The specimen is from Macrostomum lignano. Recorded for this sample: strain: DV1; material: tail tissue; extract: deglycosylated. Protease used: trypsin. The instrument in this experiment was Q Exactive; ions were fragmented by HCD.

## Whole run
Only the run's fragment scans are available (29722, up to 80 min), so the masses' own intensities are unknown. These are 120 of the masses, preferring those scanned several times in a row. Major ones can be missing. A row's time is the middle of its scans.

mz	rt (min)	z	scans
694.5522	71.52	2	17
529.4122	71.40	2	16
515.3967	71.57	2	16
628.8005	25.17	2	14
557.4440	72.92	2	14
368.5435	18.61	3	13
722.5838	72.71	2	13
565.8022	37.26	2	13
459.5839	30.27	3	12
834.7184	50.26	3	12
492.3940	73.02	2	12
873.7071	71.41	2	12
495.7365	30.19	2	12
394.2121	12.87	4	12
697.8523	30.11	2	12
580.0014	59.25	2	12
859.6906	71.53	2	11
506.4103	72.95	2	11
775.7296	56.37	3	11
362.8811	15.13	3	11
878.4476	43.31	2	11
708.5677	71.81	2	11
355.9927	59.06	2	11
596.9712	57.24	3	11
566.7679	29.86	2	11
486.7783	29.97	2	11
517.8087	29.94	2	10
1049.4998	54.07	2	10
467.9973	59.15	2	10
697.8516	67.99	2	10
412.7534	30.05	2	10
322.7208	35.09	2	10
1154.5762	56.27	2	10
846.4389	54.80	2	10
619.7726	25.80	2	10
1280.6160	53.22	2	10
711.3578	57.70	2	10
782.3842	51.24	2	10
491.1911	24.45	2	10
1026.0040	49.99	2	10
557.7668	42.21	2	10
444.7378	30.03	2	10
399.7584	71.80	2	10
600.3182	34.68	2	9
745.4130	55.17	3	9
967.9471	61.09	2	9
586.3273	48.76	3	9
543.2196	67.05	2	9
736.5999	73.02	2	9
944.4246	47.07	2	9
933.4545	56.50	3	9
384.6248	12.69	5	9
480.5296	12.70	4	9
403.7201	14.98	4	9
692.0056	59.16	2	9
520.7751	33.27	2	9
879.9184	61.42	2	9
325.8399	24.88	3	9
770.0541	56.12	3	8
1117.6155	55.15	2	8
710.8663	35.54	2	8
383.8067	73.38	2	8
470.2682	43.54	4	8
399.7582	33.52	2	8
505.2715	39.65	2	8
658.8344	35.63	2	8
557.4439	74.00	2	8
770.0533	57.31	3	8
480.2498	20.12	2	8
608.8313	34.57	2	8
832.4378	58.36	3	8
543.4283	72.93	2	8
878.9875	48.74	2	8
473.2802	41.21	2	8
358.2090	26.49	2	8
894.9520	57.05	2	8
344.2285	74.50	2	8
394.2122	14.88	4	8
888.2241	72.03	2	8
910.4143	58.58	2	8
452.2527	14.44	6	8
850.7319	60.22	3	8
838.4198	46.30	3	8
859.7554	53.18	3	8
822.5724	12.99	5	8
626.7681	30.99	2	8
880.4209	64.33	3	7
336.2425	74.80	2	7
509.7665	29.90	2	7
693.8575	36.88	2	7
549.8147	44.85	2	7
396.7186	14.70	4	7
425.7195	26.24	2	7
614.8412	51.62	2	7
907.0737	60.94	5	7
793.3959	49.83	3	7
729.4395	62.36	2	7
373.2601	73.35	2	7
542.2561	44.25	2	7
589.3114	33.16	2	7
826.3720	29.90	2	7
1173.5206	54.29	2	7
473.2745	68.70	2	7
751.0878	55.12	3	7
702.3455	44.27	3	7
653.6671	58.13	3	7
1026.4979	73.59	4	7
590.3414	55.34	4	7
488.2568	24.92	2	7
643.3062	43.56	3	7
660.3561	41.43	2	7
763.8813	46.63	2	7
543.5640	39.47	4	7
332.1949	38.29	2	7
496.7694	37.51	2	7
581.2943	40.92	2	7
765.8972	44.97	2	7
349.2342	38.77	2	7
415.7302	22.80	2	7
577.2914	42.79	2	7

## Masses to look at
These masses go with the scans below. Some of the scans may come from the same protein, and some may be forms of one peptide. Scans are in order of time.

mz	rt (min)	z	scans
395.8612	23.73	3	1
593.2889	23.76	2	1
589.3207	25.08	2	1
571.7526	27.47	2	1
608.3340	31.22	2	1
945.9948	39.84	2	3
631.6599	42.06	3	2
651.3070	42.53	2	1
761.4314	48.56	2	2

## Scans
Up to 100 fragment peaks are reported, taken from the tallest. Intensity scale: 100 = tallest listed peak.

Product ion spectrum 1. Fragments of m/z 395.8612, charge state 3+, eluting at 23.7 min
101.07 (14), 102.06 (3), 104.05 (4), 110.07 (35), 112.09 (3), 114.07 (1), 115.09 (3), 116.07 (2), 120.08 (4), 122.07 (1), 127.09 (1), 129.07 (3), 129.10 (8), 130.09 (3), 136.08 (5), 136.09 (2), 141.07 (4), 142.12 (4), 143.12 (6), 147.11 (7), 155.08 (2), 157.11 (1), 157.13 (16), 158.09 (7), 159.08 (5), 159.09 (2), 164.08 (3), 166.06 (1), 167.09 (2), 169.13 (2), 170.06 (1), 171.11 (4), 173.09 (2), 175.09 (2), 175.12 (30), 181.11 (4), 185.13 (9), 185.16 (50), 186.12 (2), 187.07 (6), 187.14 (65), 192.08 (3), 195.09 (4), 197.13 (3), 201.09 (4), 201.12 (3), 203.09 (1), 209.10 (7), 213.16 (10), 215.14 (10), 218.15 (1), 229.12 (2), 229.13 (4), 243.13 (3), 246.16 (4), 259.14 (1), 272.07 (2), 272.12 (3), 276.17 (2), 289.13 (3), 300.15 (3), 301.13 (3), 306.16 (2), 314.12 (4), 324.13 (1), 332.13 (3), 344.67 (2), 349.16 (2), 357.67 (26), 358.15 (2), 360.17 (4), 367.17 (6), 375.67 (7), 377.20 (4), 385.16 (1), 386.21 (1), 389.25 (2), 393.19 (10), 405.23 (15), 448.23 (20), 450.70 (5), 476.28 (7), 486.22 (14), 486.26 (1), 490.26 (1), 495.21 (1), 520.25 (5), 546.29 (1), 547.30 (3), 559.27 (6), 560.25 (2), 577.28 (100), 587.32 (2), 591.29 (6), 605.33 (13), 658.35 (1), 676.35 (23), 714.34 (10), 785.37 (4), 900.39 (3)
Peptide: TLADAHGDVMR
How sure: 99%
Other possibilities: nothing close
Fragment assignments: 104.05 = immonium M; 110.07 = immonium H; 112.09 = immonium R-17; 157.11 = y1-18; 157.13 = int LA-28; 158.09 = y1-17; 159.08 = int AD-28; 167.09 = int HG-28; 175.12 = y1; 181.11 = int AH-28; 185.13 = int LA; 187.07 = int AD; 187.14 = a2; 195.09 = int HG; 197.13 = b2-18; 209.10 = int AH; 215.14 = b2; 272.12 = int GDV; 289.13 = y2-17; 300.15 = int LAD; 306.16 = y2; 324.13 = int DAH; 349.16 = y6-17^2+; 357.67 = y6^2+; 393.19 = y7^2+; 405.23 = y3; 450.70 = y8^2+; 486.22 = y9^2+; 520.25 = y4; 559.27 = y5-18; 560.25 = y5-17; 577.28 = y5; 591.29 = b6-18; 714.34 = y6; 785.37 = y7; 900.39 = y8

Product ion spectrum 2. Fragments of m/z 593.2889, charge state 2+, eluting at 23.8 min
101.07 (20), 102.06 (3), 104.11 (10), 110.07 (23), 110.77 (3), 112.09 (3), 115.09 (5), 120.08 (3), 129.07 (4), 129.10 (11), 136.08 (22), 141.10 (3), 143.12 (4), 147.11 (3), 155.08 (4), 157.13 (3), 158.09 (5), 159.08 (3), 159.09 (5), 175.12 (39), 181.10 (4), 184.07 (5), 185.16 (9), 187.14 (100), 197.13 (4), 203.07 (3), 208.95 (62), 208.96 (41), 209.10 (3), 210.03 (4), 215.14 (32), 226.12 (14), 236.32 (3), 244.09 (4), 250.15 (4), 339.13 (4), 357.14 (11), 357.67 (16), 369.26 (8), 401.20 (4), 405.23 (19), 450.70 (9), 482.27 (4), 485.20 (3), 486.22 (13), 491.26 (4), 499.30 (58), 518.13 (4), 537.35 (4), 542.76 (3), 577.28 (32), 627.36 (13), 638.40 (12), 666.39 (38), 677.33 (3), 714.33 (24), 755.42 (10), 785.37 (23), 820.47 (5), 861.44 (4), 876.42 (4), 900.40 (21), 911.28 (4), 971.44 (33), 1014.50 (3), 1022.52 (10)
Same neutral mass as scan 1, at another charge and at about the same time. Recurring here: scan 1's y3, y5, y6, y6^2+, y7, y8, y8^2+ and y9^2+.
Peptide: TLADAHGDVMR
How sure: 99%
Other possibilities: nothing close
Fragment assignments: 110.07 = immonium H; 112.09 = immonium R-17; 158.09 = y1-17; 175.12 = y1; 187.14 = a2; 197.13 = b2-18; 209.10 = int AH; 215.14 = b2; 357.67 = y6^2+; 401.20 = b4; 405.23 = y3; 450.70 = y8^2+; 486.22 = y9^2+; 542.76 = y10^2+; 577.28 = y5; 714.33 = y6; 785.37 = y7; 900.40 = y8; 971.44 = y9

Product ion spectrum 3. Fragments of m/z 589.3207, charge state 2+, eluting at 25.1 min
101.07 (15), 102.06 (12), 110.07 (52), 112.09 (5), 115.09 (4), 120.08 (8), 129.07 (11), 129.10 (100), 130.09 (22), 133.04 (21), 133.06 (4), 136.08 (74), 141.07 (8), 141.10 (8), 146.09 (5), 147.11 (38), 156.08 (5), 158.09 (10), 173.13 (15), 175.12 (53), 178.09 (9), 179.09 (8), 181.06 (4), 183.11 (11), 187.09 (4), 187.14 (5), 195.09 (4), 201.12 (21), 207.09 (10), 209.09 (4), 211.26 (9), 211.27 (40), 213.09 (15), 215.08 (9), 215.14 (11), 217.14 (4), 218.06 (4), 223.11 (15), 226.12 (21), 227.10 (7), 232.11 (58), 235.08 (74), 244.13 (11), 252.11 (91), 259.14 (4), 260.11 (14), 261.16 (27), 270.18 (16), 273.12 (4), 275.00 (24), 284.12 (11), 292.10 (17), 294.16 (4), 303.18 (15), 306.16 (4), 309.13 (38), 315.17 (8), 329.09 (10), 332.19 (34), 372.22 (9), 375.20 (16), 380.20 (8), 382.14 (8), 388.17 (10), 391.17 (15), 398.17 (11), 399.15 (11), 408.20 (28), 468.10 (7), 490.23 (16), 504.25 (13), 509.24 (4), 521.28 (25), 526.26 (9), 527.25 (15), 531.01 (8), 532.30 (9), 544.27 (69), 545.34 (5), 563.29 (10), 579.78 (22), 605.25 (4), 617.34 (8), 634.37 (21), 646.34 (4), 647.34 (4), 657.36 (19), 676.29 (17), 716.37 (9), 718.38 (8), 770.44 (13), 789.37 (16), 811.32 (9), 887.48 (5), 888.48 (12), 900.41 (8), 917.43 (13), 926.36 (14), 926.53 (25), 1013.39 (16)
Peptide: NHGVILPDANK
How sure: 99%
Other possibilities: nothing close
Fragment assignments: 110.07 = immonium H; 129.10 = y1-18; 130.09 = y1-17; 147.11 = y1; 195.09 = int HG; 213.09 = int PD; 235.08 = b2-17; 244.13 = y2-17; 252.11 = b2; 261.16 = y2; 270.18 = int GVI; 284.12 = int PDA; 292.10 = b3-17; 294.16 = int HGV; 309.13 = b3; 315.17 = y3-17; 332.19 = y3; 380.20 = a4; 391.17 = b4-17; 398.17 = int PDAN; 408.20 = b4; 504.25 = b5-17; 521.28 = b5; 526.26 = y5-18; 527.25 = y5-17; 532.30 = y10^2+; 544.27 = y5; 617.34 = b6-17; 634.37 = b6; 657.36 = y6; 770.44 = y7; 926.53 = y9

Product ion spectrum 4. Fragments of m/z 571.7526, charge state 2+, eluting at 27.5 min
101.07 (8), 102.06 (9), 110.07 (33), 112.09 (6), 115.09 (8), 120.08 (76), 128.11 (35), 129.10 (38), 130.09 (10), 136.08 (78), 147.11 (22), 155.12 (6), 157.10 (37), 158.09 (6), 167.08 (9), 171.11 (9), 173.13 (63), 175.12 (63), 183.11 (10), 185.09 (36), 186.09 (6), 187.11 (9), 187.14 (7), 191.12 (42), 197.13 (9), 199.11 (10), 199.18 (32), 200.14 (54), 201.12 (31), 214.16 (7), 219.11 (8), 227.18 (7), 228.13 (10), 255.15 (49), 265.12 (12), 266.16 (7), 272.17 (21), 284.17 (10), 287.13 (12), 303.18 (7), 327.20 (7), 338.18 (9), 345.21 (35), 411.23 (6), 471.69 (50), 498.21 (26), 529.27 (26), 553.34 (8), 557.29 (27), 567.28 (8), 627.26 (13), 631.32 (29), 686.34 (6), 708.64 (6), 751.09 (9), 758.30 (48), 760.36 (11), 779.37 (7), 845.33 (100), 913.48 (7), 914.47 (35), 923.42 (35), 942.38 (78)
Peptide: VTPSMEC[Carbamidomethyl]YR
How sure: 99%
Other possibilities: nothing close
Fragment assignments: 102.06 = immonium E; 112.09 = immonium R-17; 136.08 = immonium Y; 158.09 = y1-17; 173.13 = a2; 175.12 = y1; 183.11 = b2-18; 201.12 = b2; 338.18 = y2; 471.69 = y7^2+; 498.21 = y3; 627.26 = y4; 758.30 = y5; 845.33 = y6; 942.38 = y7

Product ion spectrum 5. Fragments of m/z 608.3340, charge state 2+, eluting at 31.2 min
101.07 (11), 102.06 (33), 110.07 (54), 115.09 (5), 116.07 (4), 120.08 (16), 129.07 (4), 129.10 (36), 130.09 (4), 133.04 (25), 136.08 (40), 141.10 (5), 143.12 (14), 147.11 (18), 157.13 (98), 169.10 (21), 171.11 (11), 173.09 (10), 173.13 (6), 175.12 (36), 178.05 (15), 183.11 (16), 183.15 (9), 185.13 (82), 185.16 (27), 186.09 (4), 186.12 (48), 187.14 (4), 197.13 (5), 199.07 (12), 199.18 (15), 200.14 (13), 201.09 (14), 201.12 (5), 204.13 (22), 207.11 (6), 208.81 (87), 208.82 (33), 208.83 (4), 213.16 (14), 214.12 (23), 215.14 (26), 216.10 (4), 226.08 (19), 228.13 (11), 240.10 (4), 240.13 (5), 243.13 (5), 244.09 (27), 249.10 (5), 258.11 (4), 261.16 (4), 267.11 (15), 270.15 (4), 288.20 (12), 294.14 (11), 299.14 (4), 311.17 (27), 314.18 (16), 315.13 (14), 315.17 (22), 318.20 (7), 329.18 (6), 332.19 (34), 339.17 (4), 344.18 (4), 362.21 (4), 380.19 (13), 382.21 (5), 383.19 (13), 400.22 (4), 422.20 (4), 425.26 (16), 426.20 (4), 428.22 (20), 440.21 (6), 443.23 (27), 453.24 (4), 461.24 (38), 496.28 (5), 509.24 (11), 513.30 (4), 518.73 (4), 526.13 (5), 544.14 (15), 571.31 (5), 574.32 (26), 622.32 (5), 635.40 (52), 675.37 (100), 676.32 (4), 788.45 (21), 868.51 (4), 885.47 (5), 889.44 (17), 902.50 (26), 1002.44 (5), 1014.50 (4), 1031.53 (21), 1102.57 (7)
Peptide: LAENITLEQGK
How sure: 99%
Other possibilities: nothing close
Fragment assignments: 101.07 = immonium Q; 102.06 = immonium E; 129.10 = y1-18; 130.09 = y1-17; 147.11 = y1; 157.13 = a2; 185.13 = b2; 186.12 = y2-18; 204.13 = y2; 314.18 = y3-18; 315.13 = int AEN; 315.17 = y3-17; 329.18 = y6-18^2+; 332.19 = y3; 344.18 = int TLE; 400.22 = a4; 428.22 = b4; 443.23 = y4-18; 461.24 = y4; 574.32 = y5; 675.37 = y6; 788.45 = y7; 885.47 = y8-17; 902.50 = y8; 1014.50 = y9-17; 1031.53 = y9; 1102.57 = y10

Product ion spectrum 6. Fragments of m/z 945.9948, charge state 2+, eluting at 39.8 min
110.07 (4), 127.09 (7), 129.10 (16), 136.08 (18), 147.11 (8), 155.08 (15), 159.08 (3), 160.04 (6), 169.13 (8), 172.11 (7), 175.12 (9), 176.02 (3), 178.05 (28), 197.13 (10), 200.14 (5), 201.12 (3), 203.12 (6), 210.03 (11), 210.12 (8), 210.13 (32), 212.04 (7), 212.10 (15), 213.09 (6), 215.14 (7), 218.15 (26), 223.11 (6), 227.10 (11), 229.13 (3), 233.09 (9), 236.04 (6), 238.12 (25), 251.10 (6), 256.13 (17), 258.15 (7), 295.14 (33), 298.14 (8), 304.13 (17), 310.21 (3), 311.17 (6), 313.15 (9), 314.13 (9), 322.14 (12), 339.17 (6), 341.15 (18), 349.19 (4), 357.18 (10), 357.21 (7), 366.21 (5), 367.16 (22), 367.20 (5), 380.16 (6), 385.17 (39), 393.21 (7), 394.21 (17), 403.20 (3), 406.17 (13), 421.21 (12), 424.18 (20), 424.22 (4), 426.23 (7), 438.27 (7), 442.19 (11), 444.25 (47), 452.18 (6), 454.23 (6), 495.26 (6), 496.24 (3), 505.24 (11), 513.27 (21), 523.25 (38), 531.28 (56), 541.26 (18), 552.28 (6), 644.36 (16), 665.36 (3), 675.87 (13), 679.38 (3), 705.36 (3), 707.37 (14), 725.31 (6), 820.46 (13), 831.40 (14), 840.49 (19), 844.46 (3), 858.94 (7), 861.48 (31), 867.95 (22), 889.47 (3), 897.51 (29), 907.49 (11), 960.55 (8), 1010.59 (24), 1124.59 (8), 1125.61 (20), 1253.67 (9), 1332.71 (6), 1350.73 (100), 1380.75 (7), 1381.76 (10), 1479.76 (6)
Peptide: VGPGTEPGADLGPVISPEAK
How sure: 99%
Other possibilities: nothing close
Fragment assignments: 127.09 = int GP-28; 129.10 = a2; 147.11 = y1; 155.08 = int GP; 159.08 = int GT; 169.13 = int PV-28; 197.13 = int PV; 200.14 = y2-18; 201.12 = y2-17; 212.10 = int GPG; 218.15 = y2; 227.10 = int EP; 238.12 = int PGT-18; 256.13 = int PGT; 298.14 = int PEA; 310.21 = int PVI; 311.17 = b4; 313.15 = int GPGT; 314.13 = int SPE; 341.15 = int PGAD; 357.18 = int GADL; 385.17 = int PGTE; 394.21 = b5-18; 426.23 = y4-18; 444.25 = y4; 454.23 = int PGADL; 513.27 = y5-18; 523.25 = b6-18; 531.28 = y5; 541.26 = b6; 644.36 = y6; 675.87 = y14^2+; 840.49 = y8; 858.94 = y18-18^2+; 867.95 = y18^2+; 897.51 = y9; 1010.59 = y10; 1125.61 = y11; 1253.67 = y13; 1332.71 = y14-18; 1350.73 = y14; 1479.76 = y15

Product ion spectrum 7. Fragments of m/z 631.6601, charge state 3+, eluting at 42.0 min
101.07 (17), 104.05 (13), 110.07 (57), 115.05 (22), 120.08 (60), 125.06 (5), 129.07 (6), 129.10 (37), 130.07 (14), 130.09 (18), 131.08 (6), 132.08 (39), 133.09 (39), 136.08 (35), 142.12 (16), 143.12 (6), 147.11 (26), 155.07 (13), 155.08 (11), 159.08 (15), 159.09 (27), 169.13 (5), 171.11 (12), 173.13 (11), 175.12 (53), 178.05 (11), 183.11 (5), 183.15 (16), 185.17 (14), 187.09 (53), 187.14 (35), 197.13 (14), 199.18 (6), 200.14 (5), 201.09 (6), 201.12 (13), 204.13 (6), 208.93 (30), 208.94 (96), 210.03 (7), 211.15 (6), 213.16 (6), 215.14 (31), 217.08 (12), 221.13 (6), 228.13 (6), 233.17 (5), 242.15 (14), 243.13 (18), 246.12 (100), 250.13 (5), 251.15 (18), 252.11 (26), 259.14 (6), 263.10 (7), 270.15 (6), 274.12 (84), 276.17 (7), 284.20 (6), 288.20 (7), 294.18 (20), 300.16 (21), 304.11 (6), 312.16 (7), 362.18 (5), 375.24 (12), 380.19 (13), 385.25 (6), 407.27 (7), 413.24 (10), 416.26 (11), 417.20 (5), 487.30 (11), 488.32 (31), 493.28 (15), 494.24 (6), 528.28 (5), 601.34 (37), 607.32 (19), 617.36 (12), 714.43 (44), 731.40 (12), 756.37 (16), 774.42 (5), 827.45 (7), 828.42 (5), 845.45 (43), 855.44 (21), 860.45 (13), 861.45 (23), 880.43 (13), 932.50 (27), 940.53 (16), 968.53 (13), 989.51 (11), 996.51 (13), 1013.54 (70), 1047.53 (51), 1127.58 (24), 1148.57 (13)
Peptide: SWIELHNPANNELVTR
How sure: 99%
Other possibilities: nothing close
Fragment assignments: 110.07 = immonium H; 159.09 = immonium W; 175.12 = y1; 246.12 = a2; 259.14 = y2-17; 274.12 = b2; 276.17 = y2; 362.18 = int ELH-18; 375.24 = y3; 380.19 = int ELH; 488.32 = y4; 493.28 = int IELH; 494.24 = int ELHN; 617.36 = y5; 731.40 = y6; 828.42 = y7-17; 845.45 = y7; 880.43 = b7; 996.51 = y9-17; 1013.54 = y9; 1127.58 = y10

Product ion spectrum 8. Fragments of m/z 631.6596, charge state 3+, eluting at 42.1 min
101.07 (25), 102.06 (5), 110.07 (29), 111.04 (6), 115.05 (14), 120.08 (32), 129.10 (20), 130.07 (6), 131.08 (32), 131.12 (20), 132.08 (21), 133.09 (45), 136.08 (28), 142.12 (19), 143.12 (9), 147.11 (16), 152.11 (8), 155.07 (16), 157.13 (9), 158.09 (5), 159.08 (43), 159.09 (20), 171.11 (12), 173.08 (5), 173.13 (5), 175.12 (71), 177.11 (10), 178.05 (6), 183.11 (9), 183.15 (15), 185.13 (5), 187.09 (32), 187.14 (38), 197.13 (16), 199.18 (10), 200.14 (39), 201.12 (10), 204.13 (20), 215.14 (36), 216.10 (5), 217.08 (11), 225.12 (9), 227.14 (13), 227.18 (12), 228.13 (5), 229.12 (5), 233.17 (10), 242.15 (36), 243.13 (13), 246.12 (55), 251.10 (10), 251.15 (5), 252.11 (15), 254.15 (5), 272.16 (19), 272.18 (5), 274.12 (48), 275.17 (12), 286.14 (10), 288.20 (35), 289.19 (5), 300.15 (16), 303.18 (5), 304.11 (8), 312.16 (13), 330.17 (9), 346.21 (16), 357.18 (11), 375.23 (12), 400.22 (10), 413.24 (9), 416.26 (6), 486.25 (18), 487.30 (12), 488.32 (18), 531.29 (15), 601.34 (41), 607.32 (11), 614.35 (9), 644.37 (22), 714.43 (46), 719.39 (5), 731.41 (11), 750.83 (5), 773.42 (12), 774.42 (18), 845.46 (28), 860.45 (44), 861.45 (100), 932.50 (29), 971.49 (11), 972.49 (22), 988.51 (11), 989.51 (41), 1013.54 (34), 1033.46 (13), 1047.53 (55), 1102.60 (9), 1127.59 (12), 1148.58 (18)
Same precursor as scan 7 and at about the same time. The peaks in common include scan 7's b2, y1, y3, y4, y6, y7, y9 and y10.
Peptide: SWIELHNPANNELVTR
How sure: 99%
Other possibilities: nothing close
Fragment assignments: 102.06 = immonium E; 110.07 = immonium H; 158.09 = y1-17; 159.09 = immonium W; 175.12 = y1; 246.12 = a2; 274.12 = b2; 375.23 = y3; 488.32 = y4; 731.41 = y6; 845.46 = y7; 1013.54 = y9; 1127.59 = y10
Apparently also in the isolation window: SALQSELNELR (2+, m/z 630.33): 159.08 = b2; 272.16 = b3; 288.20 = y2; 400.22 = b4; 531.29 = y4; 644.37 = y5; 860.45 = y7; 988.51 = y8

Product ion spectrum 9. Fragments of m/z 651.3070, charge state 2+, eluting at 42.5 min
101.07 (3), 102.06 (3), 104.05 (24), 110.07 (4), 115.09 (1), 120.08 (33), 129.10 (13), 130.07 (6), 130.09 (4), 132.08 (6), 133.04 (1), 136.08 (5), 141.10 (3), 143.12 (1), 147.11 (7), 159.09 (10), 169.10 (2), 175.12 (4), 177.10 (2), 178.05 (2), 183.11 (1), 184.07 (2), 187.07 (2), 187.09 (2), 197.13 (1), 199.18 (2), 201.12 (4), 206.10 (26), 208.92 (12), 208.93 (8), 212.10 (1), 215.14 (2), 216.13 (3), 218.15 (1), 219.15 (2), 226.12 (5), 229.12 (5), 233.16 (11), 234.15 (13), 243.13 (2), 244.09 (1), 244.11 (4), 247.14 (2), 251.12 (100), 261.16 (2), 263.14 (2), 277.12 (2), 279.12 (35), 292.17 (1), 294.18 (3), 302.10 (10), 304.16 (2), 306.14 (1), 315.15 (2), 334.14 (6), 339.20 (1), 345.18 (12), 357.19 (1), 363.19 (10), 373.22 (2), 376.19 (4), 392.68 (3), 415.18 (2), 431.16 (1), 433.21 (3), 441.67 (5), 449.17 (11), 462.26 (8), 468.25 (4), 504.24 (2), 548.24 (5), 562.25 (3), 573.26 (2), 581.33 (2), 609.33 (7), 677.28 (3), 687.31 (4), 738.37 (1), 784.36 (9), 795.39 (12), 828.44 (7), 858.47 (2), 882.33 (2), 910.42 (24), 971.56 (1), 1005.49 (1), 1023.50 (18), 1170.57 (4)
Peptide: MFIDGEFVESK
How sure: 99%
Other possibilities: nothing close
Fragment assignments: 102.06 = immonium E; 104.05 = immonium M; 120.08 = immonium F; 129.10 = y1-18; 130.09 = y1-17; 147.11 = y1; 187.07 = int GE; 201.12 = int ID-28; 216.13 = y2-18; 219.15 = int FV-28; 229.12 = int ID; 233.16 = int FI-28; 234.15 = y2; 247.14 = int FV; 251.12 = a2; 261.16 = int FI; 277.12 = int EF; 279.12 = b2; 302.10 = int DGE; 334.14 = int GEF; 345.18 = y3-18; 363.19 = y3; 376.19 = int FID; 415.18 = int IDGE; 433.21 = int FIDG; 449.17 = int DGEF; 462.26 = y4; 609.33 = y5; 738.37 = y6; 795.39 = y7; 910.42 = y8; 1005.49 = y9-18; 1023.50 = y9; 1170.57 = y10

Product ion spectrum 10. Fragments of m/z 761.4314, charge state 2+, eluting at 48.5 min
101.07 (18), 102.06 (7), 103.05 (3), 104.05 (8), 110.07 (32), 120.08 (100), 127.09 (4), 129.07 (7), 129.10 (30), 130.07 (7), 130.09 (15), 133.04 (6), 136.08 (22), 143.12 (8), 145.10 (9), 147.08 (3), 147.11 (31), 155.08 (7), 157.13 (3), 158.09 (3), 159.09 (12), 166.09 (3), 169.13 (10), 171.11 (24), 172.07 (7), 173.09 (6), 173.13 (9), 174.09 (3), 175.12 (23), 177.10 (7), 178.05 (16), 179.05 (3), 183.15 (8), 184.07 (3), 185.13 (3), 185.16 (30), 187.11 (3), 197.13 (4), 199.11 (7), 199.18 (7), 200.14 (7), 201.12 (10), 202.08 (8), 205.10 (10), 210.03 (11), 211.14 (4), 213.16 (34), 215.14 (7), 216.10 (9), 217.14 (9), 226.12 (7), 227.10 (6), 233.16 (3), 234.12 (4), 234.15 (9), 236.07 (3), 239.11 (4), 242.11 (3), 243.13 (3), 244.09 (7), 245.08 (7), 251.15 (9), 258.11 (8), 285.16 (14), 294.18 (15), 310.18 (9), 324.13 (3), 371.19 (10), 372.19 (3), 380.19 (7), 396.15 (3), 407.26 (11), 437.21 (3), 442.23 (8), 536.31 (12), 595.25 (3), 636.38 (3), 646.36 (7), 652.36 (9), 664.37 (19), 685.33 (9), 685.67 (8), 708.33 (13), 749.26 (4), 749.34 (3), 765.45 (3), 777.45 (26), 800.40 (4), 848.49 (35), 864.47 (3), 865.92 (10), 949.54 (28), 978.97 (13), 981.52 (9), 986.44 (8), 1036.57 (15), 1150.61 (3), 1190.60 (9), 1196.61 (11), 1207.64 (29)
Peptide: LVLSQSELASALYK
How sure: 99%
Other possibilities: nothing close
Fragment assignments: 101.07 = immonium Q; 102.06 = immonium E; 129.10 = y1-18; 130.09 = y1-17; 136.08 = immonium Y; 147.11 = y1; 185.16 = a2; 213.16 = b2; 310.18 = y2; 652.36 = y6; 765.45 = y7; 981.52 = y9; 1196.61 = y11

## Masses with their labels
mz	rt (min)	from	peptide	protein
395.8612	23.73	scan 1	TLADAHGDVMR	methylmalonate-semialdehyde dehydrogenase (CoA acylating) (A0A1I8HRT1)
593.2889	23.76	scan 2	TLADAHGDVMR	methylmalonate-semialdehyde dehydrogenase (CoA acylating) (A0A1I8HRT1)
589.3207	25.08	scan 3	NHGVILPDANK	methylmalonate-semialdehyde dehydrogenase (CoA acylating) (A0A1I8HRT1)
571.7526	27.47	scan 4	VTPSMEC[Carbamidomethyl]YR	methylmalonate-semialdehyde dehydrogenase (CoA acylating) (A0A1I8HRT1)
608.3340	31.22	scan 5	LAENITLEQGK	methylmalonate-semialdehyde dehydrogenase (CoA acylating) (A0A1I8HRT1)
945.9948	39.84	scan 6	VGPGTEPGADLGPVISPEAK	methylmalonate-semialdehyde dehydrogenase (CoA acylating) (A0A1I8HRT1)
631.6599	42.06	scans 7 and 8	SWIELHNPANNELVTR	methylmalonate-semialdehyde dehydrogenase (CoA acylating) (A0A1I8HRT1)
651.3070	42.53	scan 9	MFIDGEFVESK	methylmalonate-semialdehyde dehydrogenase (CoA acylating) (A0A1I8HRT1)
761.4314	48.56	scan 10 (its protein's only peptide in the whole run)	LVLSQSELASALYK	EF-hand domain-containing protein (A0A1I8I8L2) (rests on one peptide)

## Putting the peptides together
- Scans 1, 2, 3, 4, 5, 6, 7, 8 and 9: 7 peptides of methylmalonate-semialdehyde dehydrogenase (CoA acylating) (A0A1I8HRT1). These scans cover residues 27-37, 40-55, 104-125, 273-283, 330-349 and 392-400 of its 519 residues.